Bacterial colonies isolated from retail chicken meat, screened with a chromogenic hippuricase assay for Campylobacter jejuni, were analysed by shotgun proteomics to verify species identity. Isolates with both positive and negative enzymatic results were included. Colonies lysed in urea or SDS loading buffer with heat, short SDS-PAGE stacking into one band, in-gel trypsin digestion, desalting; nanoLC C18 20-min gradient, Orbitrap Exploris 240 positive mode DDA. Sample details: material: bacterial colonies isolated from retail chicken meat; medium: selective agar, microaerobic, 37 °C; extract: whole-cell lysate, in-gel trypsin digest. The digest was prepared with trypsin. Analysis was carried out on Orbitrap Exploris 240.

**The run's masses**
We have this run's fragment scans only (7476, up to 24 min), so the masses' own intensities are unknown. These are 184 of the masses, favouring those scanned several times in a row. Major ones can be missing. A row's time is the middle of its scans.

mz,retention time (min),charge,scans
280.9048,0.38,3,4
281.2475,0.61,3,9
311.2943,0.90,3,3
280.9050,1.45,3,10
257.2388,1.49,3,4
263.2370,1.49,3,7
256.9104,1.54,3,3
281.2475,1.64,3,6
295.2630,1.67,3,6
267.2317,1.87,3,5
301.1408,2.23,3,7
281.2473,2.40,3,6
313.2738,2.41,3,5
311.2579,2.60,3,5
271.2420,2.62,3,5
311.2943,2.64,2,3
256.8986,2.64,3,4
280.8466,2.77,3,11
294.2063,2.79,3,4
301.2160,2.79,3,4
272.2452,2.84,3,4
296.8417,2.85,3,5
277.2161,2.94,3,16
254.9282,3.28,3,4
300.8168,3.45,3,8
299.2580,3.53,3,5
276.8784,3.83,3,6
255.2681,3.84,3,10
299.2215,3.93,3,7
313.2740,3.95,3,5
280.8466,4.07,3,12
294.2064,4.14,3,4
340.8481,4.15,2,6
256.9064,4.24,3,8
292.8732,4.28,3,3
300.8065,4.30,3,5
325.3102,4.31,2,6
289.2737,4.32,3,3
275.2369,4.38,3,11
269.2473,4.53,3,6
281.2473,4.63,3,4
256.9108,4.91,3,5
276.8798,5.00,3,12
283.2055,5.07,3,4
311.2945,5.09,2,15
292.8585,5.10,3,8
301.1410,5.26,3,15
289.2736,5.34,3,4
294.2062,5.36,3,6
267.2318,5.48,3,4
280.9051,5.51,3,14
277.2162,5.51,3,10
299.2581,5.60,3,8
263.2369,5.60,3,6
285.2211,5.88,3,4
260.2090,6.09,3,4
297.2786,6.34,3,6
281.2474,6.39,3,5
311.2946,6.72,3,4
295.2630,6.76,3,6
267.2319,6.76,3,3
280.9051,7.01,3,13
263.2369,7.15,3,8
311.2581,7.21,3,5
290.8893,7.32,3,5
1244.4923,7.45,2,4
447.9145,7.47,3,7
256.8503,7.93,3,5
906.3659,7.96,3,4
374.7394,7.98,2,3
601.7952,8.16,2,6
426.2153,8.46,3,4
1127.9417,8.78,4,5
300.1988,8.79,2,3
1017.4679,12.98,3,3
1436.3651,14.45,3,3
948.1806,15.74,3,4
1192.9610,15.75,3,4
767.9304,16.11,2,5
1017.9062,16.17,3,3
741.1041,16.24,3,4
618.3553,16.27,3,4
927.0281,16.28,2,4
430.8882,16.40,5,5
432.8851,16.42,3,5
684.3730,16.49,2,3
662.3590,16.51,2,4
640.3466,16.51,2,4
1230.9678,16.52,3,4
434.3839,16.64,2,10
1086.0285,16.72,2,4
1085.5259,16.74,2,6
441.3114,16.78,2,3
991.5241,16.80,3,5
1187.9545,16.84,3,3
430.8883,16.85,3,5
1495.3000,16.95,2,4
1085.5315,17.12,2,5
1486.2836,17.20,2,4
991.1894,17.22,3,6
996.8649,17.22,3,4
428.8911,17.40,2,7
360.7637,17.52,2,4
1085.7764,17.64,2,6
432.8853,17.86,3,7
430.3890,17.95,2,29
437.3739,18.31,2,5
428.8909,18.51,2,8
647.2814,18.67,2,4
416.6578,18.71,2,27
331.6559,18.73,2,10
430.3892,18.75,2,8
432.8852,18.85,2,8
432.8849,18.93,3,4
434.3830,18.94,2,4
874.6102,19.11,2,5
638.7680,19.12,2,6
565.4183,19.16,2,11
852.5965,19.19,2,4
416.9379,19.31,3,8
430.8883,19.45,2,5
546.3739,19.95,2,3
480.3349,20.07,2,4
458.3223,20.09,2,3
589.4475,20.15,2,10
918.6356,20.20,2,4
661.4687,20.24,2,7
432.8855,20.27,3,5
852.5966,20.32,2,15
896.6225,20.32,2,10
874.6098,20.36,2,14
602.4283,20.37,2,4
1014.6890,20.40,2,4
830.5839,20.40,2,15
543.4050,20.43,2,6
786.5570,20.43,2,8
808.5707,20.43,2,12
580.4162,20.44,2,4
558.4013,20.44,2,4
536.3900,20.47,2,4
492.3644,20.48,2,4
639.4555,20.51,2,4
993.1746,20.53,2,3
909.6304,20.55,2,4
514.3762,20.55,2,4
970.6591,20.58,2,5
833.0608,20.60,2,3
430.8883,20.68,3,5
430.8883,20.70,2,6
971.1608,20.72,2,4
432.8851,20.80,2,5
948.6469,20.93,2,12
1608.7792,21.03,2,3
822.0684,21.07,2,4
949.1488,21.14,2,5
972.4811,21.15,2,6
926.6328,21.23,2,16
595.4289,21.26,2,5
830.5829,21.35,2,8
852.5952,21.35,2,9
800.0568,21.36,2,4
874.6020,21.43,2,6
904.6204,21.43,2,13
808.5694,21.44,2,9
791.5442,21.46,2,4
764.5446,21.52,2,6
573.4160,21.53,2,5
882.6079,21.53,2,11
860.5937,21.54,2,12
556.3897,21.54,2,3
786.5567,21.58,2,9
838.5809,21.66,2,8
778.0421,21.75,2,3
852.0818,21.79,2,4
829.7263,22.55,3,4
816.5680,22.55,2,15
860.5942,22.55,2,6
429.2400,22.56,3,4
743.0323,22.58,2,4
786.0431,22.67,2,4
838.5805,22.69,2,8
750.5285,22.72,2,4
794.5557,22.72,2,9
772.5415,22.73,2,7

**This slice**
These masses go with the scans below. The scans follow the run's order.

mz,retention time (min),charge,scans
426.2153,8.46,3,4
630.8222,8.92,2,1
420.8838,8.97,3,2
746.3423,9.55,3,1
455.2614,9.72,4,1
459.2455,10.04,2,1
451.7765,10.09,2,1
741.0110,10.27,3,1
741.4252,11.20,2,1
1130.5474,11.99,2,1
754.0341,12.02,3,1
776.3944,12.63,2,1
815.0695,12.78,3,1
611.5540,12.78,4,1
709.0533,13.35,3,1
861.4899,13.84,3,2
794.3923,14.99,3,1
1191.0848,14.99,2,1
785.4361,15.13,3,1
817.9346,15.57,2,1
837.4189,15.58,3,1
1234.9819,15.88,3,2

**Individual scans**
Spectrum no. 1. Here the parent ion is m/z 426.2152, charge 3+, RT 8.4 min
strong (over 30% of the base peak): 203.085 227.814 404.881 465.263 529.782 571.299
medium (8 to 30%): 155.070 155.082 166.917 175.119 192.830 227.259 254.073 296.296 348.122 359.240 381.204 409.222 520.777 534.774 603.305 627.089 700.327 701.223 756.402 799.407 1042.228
Fragment assignments: 175.119 = y1, 359.240 = y3, 603.305 = y5, 465.263 = y8²⁺, 529.782 = y9²⁺, 348.122 = b3, 799.407 = y7-NH3, 520.777 = y9-H2O²⁺, 155.082 = b2-CH4SO, 404.881 = parent-CH4SO³⁺
Best hit: AM[+15.9949]EIGREDLAR [almost certain, 99%]

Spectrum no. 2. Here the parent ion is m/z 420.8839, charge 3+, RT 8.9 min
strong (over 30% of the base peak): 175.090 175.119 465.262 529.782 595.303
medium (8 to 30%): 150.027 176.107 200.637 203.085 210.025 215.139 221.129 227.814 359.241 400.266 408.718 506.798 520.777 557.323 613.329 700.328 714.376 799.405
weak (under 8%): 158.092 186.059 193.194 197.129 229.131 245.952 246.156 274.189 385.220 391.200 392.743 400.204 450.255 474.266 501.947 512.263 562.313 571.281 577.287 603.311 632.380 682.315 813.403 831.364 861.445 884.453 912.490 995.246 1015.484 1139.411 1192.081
Compared with scan 1, this peptide measures about 15.99 Da lighter. The peaks in common include that scan's y1, y3, y5, y8²⁺ and y9²⁺.
Fragment assignments: 175.119 = y1, 246.156 = y2, 359.241 = y3, 474.266 = y4, 603.311 = y5, 408.718 = y7²⁺, 465.262 = y8²⁺, 529.782 = y9²⁺, 595.303 = y10²⁺, 203.085 = b2, 1015.484 = b9, 158.092 = y1-NH3, 229.131 = y2-NH3, 799.405 = y7-NH3, 400.204 = y7-NH3²⁺, 912.490 = y8-NH3, 520.777 = y9-H2O²⁺, 175.090 = a2
Best hit: AMEIGREDLAR [almost certain, 99%]

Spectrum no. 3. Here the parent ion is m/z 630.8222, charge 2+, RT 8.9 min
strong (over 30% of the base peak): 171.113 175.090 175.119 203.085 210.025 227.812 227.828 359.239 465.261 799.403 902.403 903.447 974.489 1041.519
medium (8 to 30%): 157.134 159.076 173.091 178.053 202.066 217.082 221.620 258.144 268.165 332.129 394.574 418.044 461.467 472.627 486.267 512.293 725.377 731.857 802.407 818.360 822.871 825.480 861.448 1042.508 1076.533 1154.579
Same neutral mass as scan 2, at another charge and at about the same time. Shared peaks include scan 2's b2, y1, y3 and y8²⁺.
Fragment assignments: 175.119 = y1, 359.239 = y3, 465.261 = y8²⁺, 203.085 = b2, 332.129 = b3, 902.403 = b8, 799.403 = y7-NH3, 175.090 = a2
Best hit: AMEIGREDLAR [highly likely, 90%]

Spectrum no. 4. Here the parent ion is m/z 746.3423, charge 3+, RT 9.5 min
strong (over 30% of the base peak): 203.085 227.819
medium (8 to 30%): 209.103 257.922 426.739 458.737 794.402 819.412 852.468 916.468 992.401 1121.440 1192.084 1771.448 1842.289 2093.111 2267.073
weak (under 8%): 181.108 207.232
Fragment assignments: 819.412 = y7, 916.468 = y8, 458.737 = y8²⁺, 992.401 = b8, 1121.440 = b9, 852.468 = y8-CH4SO, 426.739 = y8-CH4SO²⁺
Best hit: VFDREDDDELSPGVNQM[+15.9949]VR [about even, 60%]

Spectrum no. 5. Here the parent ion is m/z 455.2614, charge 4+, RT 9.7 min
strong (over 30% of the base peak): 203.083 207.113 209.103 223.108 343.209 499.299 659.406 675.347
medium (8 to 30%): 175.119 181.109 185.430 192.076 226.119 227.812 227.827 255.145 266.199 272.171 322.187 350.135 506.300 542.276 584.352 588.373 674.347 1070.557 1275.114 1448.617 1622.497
Fragment assignments: 175.119 = y1, 272.171 = y2, 343.209 = y3, 584.352 = y5, 506.300 = y9²⁺, 209.103 = b2, 322.187 = b3, 226.119 = b4²⁺, 255.145 = y2-NH3, 181.109 = a2
Best hit: AHIEDKIAKVEQLAPR [almost certain, 99%]

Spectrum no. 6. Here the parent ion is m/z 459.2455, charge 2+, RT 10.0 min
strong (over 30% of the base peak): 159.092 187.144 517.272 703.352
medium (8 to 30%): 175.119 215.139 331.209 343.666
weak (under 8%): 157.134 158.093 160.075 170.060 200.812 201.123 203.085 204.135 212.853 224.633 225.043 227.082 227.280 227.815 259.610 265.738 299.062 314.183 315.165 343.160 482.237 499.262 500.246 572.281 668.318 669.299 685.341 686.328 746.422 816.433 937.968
Fragment assignments: 175.119 = y1, 331.209 = y3, 517.272 = y5, 703.352 = y6, 816.433 = y7, 215.139 = b2, 158.093 = y1-NH3, 314.183 = y3-NH3, 499.262 = y5-H2O, 500.246 = y5-NH3, 685.341 = y6-H2O, 686.328 = y6-NH3, 343.666 = y6-NH3²⁺, 187.144 = a2, 343.160 = int GEGV, 159.092 = immonium W
Best hit: TLWGEGVR [highly likely, 90%]

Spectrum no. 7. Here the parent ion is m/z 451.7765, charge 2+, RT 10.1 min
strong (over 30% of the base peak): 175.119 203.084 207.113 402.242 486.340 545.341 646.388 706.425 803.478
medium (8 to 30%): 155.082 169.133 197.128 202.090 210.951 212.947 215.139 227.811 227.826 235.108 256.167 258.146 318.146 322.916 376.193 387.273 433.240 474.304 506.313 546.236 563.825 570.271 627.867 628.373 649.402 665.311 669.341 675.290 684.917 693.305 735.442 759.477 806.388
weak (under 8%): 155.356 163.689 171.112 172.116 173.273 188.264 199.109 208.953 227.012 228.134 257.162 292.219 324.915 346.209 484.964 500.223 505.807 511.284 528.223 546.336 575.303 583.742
Fragment assignments: 175.119 = y1, 387.273 = y3, 486.340 = y4, 649.402 = y5, 706.425 = y6, 803.478 = y7, 402.242 = y7²⁺, 197.128 = b2, 257.162 = y2-NH3, 169.133 = a2, 318.146 = int PGY
Best hit: VPGYVLVR [almost certain, 99%]

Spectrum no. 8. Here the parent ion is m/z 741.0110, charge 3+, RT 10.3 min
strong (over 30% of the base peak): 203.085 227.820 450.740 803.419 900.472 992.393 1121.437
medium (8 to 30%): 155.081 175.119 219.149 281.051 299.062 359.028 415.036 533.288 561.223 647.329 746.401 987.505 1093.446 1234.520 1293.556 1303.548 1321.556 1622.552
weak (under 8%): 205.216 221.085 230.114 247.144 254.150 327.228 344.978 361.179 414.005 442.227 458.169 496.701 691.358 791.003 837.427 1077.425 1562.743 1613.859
Fragment assignments: 175.119 = y1, 533.288 = y4, 647.329 = y5, 746.401 = y6, 803.419 = y7, 900.472 = y8, 450.740 = y8²⁺, 987.505 = y9, 247.144 = b2, 992.393 = b8, 496.701 = b8²⁺, 1121.437 = b9, 561.223 = b9²⁺, 1234.520 = b10, 1321.556 = b11, 442.227 = y8-NH3²⁺, 1303.548 = b11-H2O, 219.149 = a2, 1093.446 = a9, 1293.556 = a11, 155.081 = int PG, 254.150 = int PGV
Best hit: VFDREDDDELSPGVNQMVR [almost certain, 99%]

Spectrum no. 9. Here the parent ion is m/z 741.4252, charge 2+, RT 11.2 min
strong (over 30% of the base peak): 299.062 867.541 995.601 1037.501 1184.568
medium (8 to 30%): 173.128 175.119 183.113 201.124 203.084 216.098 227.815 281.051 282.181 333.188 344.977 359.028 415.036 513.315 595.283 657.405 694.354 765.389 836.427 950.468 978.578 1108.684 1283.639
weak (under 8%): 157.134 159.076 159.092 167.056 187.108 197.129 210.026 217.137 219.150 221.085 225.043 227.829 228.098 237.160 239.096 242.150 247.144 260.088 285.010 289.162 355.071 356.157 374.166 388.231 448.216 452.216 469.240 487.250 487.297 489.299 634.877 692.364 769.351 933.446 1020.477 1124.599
Fragment assignments: 175.119 = y1, 289.162 = y2, 388.231 = y3, 487.297 = y4, 657.405 = y6, 867.541 = y8, 995.601 = y9, 1108.684 = y10, 159.076 = b2, 374.166 = b4, 487.250 = b5, 978.578 = y9-NH3, 228.098 = b3-H2O, 356.157 = b4-H2O, 469.240 = b5-H2O, 694.354 = b7-H2O
Best hit: GTSQIQPLGLVVNR [almost certain, 99%]
Another precursor seems to contribute: VTVFSNAAVFDGTR/2 at m/z 742.38, with 201.124 = b2, 333.188 = y3, 448.216 = y4, 595.283 = y5, 765.389 = y7, 836.427 = y8, 950.468 = y9, 1037.501 = y10, 1184.568 = y11, 1283.639 = y12

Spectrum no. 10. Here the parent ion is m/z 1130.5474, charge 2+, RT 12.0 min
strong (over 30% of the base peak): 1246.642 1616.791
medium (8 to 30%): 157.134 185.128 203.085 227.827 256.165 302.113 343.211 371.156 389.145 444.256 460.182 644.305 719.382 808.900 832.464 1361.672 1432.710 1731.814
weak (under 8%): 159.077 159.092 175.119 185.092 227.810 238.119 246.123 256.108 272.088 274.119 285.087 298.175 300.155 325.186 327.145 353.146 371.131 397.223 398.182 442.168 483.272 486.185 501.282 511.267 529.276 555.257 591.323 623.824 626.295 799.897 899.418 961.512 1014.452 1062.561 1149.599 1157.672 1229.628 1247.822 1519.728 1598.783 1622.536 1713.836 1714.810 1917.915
Fragment assignments: 175.119 = y1, 343.211 = y3, 444.256 = y4, 591.323 = y5, 719.382 = y6, 832.464 = y7, 961.512 = y8, 1062.561 = y9, 1149.599 = y10, 1246.642 = y11, 623.824 = y11²⁺, 1361.672 = y12, 1432.710 = y13, 1519.728 = y14, 1616.791 = y15, 808.900 = y15²⁺, 1731.814 = y16, 185.128 = b2, 256.165 = b3, 529.276 = b5, 644.305 = b6, 899.418 = b9, 1014.452 = b10, 1229.628 = y11-NH3, 1598.783 = y15-H2O, 799.897 = y15-H2O²⁺, 1714.810 = y16-NH3, 325.186 = b4-H2O, 511.267 = b5-H2O, 626.295 = b6-H2O, 157.134 = a2, 501.282 = a5, 159.077 = int AS, 185.092 = int PS, 246.123 = int SW-CO, 256.108 = int SW-H2O, 274.119 = int SW, 302.113 = int WD, 371.156 = int DPSA, 389.145 = int SWD, 460.182 = int ASWD, 159.092 = immonium W
Best hit: ALASWDPSADPSTEIQFTPAR [almost certain, 99%]

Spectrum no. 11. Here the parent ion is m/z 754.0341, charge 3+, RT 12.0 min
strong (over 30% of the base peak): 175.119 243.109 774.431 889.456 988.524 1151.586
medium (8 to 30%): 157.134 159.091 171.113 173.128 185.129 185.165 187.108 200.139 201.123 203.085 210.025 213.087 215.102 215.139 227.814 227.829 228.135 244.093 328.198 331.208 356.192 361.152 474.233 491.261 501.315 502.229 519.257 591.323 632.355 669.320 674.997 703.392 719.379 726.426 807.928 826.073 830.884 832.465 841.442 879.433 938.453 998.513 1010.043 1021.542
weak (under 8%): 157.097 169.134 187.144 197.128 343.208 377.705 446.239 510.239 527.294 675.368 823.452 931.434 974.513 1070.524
Same neutral mass as scan 10, in a different charge state and at about the same time. The peaks in common include that scan's b2, y1, y3, y5, y6 and y7.
Fragment assignments: 175.119 = y1, 343.208 = y3, 591.323 = y5, 719.379 = y6, 832.465 = y7, 185.129 = b2, 157.134 = a2, 159.091 = immonium W
Best hit: ALASWDPSADPSTEIQFTPAR [highly likely, 90%]

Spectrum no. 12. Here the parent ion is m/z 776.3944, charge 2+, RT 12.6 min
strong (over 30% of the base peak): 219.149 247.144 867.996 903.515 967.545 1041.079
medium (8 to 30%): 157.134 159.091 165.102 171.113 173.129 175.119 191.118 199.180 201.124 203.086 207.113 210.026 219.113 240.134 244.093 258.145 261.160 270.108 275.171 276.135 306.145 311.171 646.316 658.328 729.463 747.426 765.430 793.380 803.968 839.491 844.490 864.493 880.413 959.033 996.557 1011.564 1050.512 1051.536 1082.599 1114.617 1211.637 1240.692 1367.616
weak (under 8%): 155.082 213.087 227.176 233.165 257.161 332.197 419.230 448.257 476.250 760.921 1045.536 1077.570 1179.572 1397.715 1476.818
Fragment assignments: 175.119 = y1, 765.430 = y6, 864.493 = y7, 1011.564 = y8, 1082.599 = y9, 1211.637 = y10, 1397.715 = y12, 155.082 = b2, 270.108 = b3
Best hit: GPDAEAFVNYVITR [highly likely, 90%]

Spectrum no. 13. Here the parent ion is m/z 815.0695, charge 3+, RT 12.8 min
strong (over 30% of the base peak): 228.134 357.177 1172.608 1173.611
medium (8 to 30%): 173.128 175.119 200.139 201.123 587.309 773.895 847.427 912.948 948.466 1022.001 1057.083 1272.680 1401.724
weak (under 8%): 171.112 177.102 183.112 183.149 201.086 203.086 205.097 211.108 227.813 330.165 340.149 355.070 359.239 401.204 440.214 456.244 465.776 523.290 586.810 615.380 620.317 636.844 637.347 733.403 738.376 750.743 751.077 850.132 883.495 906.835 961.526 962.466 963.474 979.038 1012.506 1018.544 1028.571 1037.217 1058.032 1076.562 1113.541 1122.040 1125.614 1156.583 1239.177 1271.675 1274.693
Fragment assignments: 175.119 = y1, 359.239 = y3, 465.776 = y8²⁺, 523.290 = y9²⁺, 637.347 = y11²⁺, 738.376 = y13²⁺, 773.895 = y14²⁺, 847.427 = y15²⁺, 912.948 = y16²⁺, 948.466 = y17²⁺, 1022.001 = y18²⁺, 1122.040 = y20²⁺, 201.123 = b2, 330.165 = b3, 401.204 = b4, 183.112 = b2-H2O, 173.128 = a2
Best hit: SLEAFAMFASDLDDATKRDLAR [almost certain, 99%]

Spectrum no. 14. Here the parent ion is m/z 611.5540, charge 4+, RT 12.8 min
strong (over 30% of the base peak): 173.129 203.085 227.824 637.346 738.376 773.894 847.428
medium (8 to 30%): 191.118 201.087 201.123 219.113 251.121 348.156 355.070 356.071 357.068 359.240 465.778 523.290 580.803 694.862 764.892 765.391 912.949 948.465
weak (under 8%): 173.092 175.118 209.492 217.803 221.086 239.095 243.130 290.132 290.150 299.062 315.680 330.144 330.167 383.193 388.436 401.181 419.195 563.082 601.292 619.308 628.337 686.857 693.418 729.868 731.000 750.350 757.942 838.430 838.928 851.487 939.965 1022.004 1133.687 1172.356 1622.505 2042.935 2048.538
The same neutral mass as scan 13, in a different charge state and at about the same time. The peaks in common include that scan's y9²⁺, y11²⁺, y13²⁺, y14²⁺, y15²⁺, y16²⁺, y17²⁺ and y18²⁺.
Fragment assignments: 175.118 = y1, 359.240 = y3, 465.778 = y8²⁺, 523.290 = y9²⁺, 580.803 = y10²⁺, 637.346 = y11²⁺, 694.862 = y12²⁺, 738.376 = y13²⁺, 773.894 = y14²⁺, 847.428 = y15²⁺, 912.949 = y16²⁺, 948.465 = y17²⁺, 1022.004 = y18²⁺, 201.123 = b2, 330.167 = b3, 619.308 = b6, 750.350 = b7, 628.337 = y11-H2O²⁺, 729.868 = y13-NH3²⁺, 764.892 = y14-H2O²⁺, 838.430 = y15-H2O²⁺, 383.193 = b4-H2O, 601.292 = b6-H2O, 173.129 = a2, 173.092 = int AT, 191.118 = int AF-CO, 201.087 = int EA, 203.085 = int AM, 219.113 = int AF, 290.150 = int AFA, 330.144 = int EAF-H2O, 348.156 = int EAF, 419.195 = int EAFA, 765.391 = y14-H2O²⁺ M+1, 838.928 = y15-H2O²⁺ M+1
Best hit: SLEAFAMFASDLDDATKRDLAR [almost certain, 99%]

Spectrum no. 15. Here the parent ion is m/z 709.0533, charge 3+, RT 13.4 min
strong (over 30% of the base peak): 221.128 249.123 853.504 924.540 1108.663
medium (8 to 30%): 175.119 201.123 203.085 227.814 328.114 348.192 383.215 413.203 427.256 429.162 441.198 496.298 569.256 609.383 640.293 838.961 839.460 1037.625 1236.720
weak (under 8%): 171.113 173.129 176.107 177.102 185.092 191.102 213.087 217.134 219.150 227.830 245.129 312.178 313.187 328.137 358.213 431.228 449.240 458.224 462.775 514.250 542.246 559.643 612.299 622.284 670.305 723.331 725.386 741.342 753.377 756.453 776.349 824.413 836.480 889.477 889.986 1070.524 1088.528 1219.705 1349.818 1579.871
Fragment assignments: 175.119 = y1, 312.178 = y2, 383.215 = y3, 496.298 = y4, 609.383 = y5, 756.453 = y6, 853.504 = y7, 427.256 = y7²⁺, 924.540 = y8, 462.775 = y8²⁺, 1037.625 = y9, 1108.663 = y10, 1236.720 = y11, 1579.871 = y14, 838.961 = y15²⁺, 889.477 = y16²⁺, 249.123 = b2, 348.192 = b3, 449.240 = b4, 776.349 = b7, 1088.528 = b10, 836.480 = y7-NH3, 1219.705 = y11-NH3, 431.228 = b4-H2O, 1070.524 = b10-H2O, 221.128 = a2, 173.129 = int VT-CO, 185.092 = int PD-CO, 201.123 = int VT, 213.087 = int PD, 217.134 = int PF-CO, 245.129 = int PF, 313.187 = int IQA, 328.114 = int PDD, 358.213 = int PFI, 413.203 = int VTPD, 429.162 = int TPDD, 441.198 = int PDDI, 569.256 = int PDDIQ, 640.293 = int PDDIQA, 839.460 = y15²⁺ M+1, 889.986 = y16²⁺ M+1
Best hit: TFVTPDDIQALAPFILAHR [almost certain, 99%]

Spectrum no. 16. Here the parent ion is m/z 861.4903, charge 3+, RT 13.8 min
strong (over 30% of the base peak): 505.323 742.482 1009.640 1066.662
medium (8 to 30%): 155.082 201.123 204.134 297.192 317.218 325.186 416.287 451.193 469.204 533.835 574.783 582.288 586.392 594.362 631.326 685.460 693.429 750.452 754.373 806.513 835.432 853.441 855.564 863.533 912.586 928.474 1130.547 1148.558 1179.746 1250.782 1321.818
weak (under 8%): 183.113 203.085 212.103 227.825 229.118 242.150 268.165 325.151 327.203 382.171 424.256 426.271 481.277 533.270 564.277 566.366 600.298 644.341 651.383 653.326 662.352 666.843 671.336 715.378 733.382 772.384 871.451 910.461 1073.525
Fragment assignments: 631.326 = y11²⁺, 1321.818 = b12
Best hit: VLGVIDLRDIVKPGMADRFAQLR [about even, 55%]

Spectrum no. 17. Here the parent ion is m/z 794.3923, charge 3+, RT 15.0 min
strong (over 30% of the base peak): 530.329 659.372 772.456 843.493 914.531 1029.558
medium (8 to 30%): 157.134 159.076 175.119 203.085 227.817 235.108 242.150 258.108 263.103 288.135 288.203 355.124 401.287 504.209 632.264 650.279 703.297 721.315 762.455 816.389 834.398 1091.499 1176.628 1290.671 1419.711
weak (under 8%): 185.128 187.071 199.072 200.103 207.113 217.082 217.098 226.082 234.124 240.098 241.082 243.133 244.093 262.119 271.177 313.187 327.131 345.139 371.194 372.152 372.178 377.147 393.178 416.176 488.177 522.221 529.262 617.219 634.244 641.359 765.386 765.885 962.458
Fragment assignments: 175.119 = y1, 288.203 = y2, 401.287 = y3, 530.329 = y4, 659.372 = y5, 772.456 = y6, 843.493 = y7, 914.531 = y8, 1029.558 = y9, 1176.628 = y10, 1290.671 = y11, 1419.711 = y12, 159.076 = b2, 393.178 = b4, 522.221 = b5, 650.279 = b6, 721.315 = b7, 834.398 = b8, 962.458 = b9, 1091.499 = b10, 271.177 = y2-NH3, 641.359 = y5-H2O, 765.386 = y13-H2O²⁺, 288.135 = b3-H2O, 504.209 = b5-H2O, 632.264 = b6-H2O, 816.389 = b8-H2O, 157.134 = int AL-CO, 185.128 = int AL, 187.071 = int DA, 199.072 = int SE-H2O, 200.103 = int QA, 207.113 = int SF-CO, 217.082 = int SE, 217.098 = int SF-H2O, 226.082 = int EN-H2O, 234.124 = int NF-CO, 235.108 = int SF, 240.098 = int EQ-H2O, 242.150 = int LQ, 243.133 = int IE, 244.093 = int EN, 258.108 = int EQ, 262.119 = int NF, 263.103 = int FD, 313.187 = int QAL, 327.131 = int SEQ-H2O, 345.139 = int SEQ, 371.194 = int LQE, 372.152 = int QEN, 372.178 = int IEE, 377.147 = int NFD, 416.176 = int SEQA, 765.885 = y13-H2O²⁺ M+1
Best hit: ASFSEQALQENFDAAIEEILR [almost certain, 99%]

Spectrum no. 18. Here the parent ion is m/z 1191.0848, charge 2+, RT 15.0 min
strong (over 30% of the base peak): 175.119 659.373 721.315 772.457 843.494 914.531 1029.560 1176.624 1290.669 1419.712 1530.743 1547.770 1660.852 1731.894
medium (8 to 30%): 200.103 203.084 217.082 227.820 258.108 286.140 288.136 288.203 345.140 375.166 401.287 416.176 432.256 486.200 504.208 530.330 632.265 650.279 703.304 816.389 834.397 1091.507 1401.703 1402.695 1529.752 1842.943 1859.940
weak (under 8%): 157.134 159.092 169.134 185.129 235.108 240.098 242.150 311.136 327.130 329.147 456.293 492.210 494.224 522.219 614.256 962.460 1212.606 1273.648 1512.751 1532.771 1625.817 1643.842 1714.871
The same neutral mass as scan 17, in a different charge state and at about the same time. The peaks in common include scan 17's y5, y6, y7, y8, y9, y10, y11 and y12.
Fragment assignments: 175.119 = y1, 288.203 = y2, 401.287 = y3, 530.330 = y4, 659.373 = y5, 772.457 = y6, 843.494 = y7, 914.531 = y8, 1029.560 = y9, 1176.624 = y10, 1290.669 = y11, 1419.712 = y12, 1547.770 = y13, 1660.852 = y14, 1731.894 = y15, 1859.940 = y16, 522.219 = b5, 650.279 = b6, 721.315 = b7, 834.397 = b8, 962.460 = b9, 1091.507 = b10, 1273.648 = y11-NH3, 1401.703 = y12-H2O, 1402.695 = y12-NH3, 1529.752 = y13-H2O, 1530.743 = y13-NH3, 1643.842 = y14-NH3, 1714.871 = y15-NH3, 288.136 = b3-H2O, 375.166 = b4-H2O, 504.208 = b5-H2O, 632.265 = b6-H2O, 703.304 = b7-H2O, 816.389 = b8-H2O, 494.224 = a5, 157.134 = int AL-CO, 185.129 = int AL, 200.103 = int QA, 217.082 = int SE, 235.108 = int SF, 240.098 = int EQ-H2O, 242.150 = int LQ, 258.108 = int EQ, 311.136 = int EQA-H2O, 327.130 = int SEQ-H2O, 329.147 = int EQA, 345.140 = int SEQ, 416.176 = int SEQA, 492.210 = int FSEQ
Best hit: ASFSEQALQENFDAAIEEILR [almost certain, 99%]

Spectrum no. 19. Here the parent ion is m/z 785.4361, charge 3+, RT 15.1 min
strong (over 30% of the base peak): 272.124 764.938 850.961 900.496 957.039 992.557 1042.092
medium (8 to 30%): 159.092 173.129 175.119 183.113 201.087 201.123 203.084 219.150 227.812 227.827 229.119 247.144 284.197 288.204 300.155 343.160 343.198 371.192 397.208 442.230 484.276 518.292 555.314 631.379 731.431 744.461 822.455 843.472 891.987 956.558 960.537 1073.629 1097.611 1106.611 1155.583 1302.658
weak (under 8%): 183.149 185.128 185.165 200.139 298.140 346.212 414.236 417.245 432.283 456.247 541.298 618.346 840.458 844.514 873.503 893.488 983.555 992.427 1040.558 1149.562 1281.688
Fragment assignments: 175.119 = y1, 288.204 = y2, 417.245 = y3, 518.292 = y4, 631.379 = y5, 744.461 = y6, 873.503 = y7, 960.537 = y8, 1073.629 = y9, 764.938 = y13²⁺, 822.455 = y14²⁺, 850.961 = y15²⁺, 900.496 = y16²⁺, 957.039 = y17²⁺, 992.557 = y18²⁺, 1042.092 = y19²⁺, 1106.611 = y20²⁺, 272.124 = b3, 371.192 = b4, 442.230 = b5, 555.314 = b6, 1281.688 = b13, 891.987 = y16-NH3²⁺, 983.555 = y18-H2O²⁺, 1097.611 = y20-H2O²⁺, 343.198 = a4, 414.236 = a5, 173.129 = int LS-CO, 183.113 = int LS-H2O, 185.128 = int AI, 201.087 = int AE, 201.123 = int LS, 229.119 = int EV, 284.197 = int VAI, 300.155 = int AEV, 343.160 = int VGDA
Best hit: AAEVAIVGDAREVLSEILTELR [almost certain, 99%]

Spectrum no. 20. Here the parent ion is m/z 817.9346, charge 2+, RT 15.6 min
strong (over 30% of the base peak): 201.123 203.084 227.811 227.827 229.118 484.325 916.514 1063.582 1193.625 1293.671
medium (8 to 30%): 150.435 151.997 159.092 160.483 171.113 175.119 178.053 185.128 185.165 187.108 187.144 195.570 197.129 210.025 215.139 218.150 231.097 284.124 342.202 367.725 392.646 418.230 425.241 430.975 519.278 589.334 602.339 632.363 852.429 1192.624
Fragment assignments: 218.150 = y2, 418.230 = y4, 519.278 = y5, 632.363 = y6, 916.514 = y9, 1063.582 = y10, 1192.624 = y11, 1293.671 = y12, 229.118 = b2, 342.202 = b3, 425.241 = b4-H2O, 201.123 = a2, 185.128 = int AL, 187.144 = int IT-CO, 197.129 = int IT-H2O, 215.139 = int IT, 231.097 = int TE, 1193.625 = y11 M+1
Best hit: DIITEFVNALTAEAK [almost certain, 99%]

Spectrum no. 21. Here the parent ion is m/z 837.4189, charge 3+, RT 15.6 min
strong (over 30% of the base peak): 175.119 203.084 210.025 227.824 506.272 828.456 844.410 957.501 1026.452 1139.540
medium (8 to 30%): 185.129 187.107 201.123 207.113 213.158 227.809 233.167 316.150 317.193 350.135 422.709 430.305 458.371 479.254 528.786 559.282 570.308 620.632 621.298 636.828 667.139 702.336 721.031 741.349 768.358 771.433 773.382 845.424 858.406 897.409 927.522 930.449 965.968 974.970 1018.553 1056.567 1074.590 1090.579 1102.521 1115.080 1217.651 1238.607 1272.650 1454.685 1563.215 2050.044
Fragment assignments: 506.272 = y4, 621.298 = y5, 768.358 = y6, 897.409 = y7, 1026.452 = y8, 1139.540 = y9, 1238.607 = y10, 1454.685 = y12, 702.336 = b6, 773.382 = b7, 844.410 = b8, 422.709 = b8²⁺, 957.501 = b9, 479.254 = b9²⁺, 1056.567 = b10, 528.786 = b10²⁺, 1272.650 = b12, 636.828 = b12²⁺, 570.308 = b11-H2O²⁺, 185.129 = int IA, 201.123 = int VT, 213.158 = int LV, 316.150 = int VTD
Best hit: SERSEIAALVTDVLEEFDPFRS [almost certain, 99%]

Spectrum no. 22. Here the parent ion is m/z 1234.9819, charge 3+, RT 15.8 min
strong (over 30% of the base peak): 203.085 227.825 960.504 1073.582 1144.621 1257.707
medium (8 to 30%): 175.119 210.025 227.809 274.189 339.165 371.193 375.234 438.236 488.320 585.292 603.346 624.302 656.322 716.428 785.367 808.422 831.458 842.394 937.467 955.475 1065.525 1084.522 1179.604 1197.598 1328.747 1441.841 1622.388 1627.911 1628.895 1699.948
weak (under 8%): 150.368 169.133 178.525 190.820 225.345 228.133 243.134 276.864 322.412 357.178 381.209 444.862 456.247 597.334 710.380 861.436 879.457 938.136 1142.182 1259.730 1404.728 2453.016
Fragment assignments: 175.119 = y1, 274.189 = y2, 375.234 = y3, 488.320 = y4, 603.346 = y5, 716.428 = y6, 831.458 = y7, 960.504 = y8, 1073.582 = y9, 1144.621 = y10, 1257.707 = y11, 1328.747 = y12, 1441.841 = y13, 1627.911 = y15, 243.134 = b2, 357.178 = b3, 456.247 = b4, 585.292 = b5, 656.322 = b6, 785.367 = b7, 842.394 = b8, 955.475 = b9, 1084.522 = b10, 1197.598 = b11, 339.165 = b3-H2O, 438.236 = b4-H2O, 937.467 = b9-H2O, 1179.604 = b11-H2O, 228.133 = int LN, 371.193 = int AEGI
Best hit: ELNVEAEGIEIGPSPVDAALAADLALAIEDLDLTVR [almost certain, 99%]

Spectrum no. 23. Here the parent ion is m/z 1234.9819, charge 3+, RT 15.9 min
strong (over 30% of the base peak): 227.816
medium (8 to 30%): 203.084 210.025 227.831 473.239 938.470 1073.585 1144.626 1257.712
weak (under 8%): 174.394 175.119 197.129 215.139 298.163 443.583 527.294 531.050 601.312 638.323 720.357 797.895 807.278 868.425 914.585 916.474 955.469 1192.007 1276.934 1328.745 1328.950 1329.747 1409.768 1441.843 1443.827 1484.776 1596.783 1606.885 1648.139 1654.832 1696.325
The same precursor as scan 22 and at about the same time. Recurring here: scan 22's b9, y1, y9, y10, y11, y12 and y13.
Fragment assignments: 175.119 = y1, 1073.585 = y9, 1144.626 = y10, 1257.712 = y11, 1328.745 = y12, 1441.843 = y13, 955.469 = b9, 638.323 = b6-H2O, 215.139 = a2, 1329.747 = y12 M+1
Best hit: ELNVEAEGIEIGPSPVDAALAADLALAIEDLDLTVR [about even, 60%]

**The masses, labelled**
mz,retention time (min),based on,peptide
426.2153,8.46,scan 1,AM[+15.9949]EIGREDLAR
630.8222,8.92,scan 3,AMEIGREDLAR
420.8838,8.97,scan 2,AMEIGREDLAR
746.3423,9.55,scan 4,VFDREDDDELSPGVNQM[+15.9949]VR (uncertain)
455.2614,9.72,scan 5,AHIEDKIAKVEQLAPR
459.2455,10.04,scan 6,TLWGEGVR
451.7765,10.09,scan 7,VPGYVLVR
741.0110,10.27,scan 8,VFDREDDDELSPGVNQMVR
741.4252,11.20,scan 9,GTSQIQPLGLVVNR
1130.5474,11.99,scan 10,ALASWDPSADPSTEIQFTPAR
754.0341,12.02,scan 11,ALASWDPSADPSTEIQFTPAR
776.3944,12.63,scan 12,GPDAEAFVNYVITR
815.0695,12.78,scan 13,SLEAFAMFASDLDDATKRDLAR
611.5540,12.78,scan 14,SLEAFAMFASDLDDATKRDLAR
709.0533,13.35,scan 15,TFVTPDDIQALAPFILAHR
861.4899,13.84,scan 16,VLGVIDLRDIVKPGMADRFAQLR (uncertain)
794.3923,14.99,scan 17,ASFSEQALQENFDAAIEEILR
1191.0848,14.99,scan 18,ASFSEQALQENFDAAIEEILR
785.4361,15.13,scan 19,AAEVAIVGDAREVLSEILTELR
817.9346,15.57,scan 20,DIITEFVNALTAEAK
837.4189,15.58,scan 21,SERSEIAALVTDVLEEFDPFRS
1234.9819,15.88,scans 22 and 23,ELNVEAEGIEIGPSPVDAALAADLALAIEDLDLTVR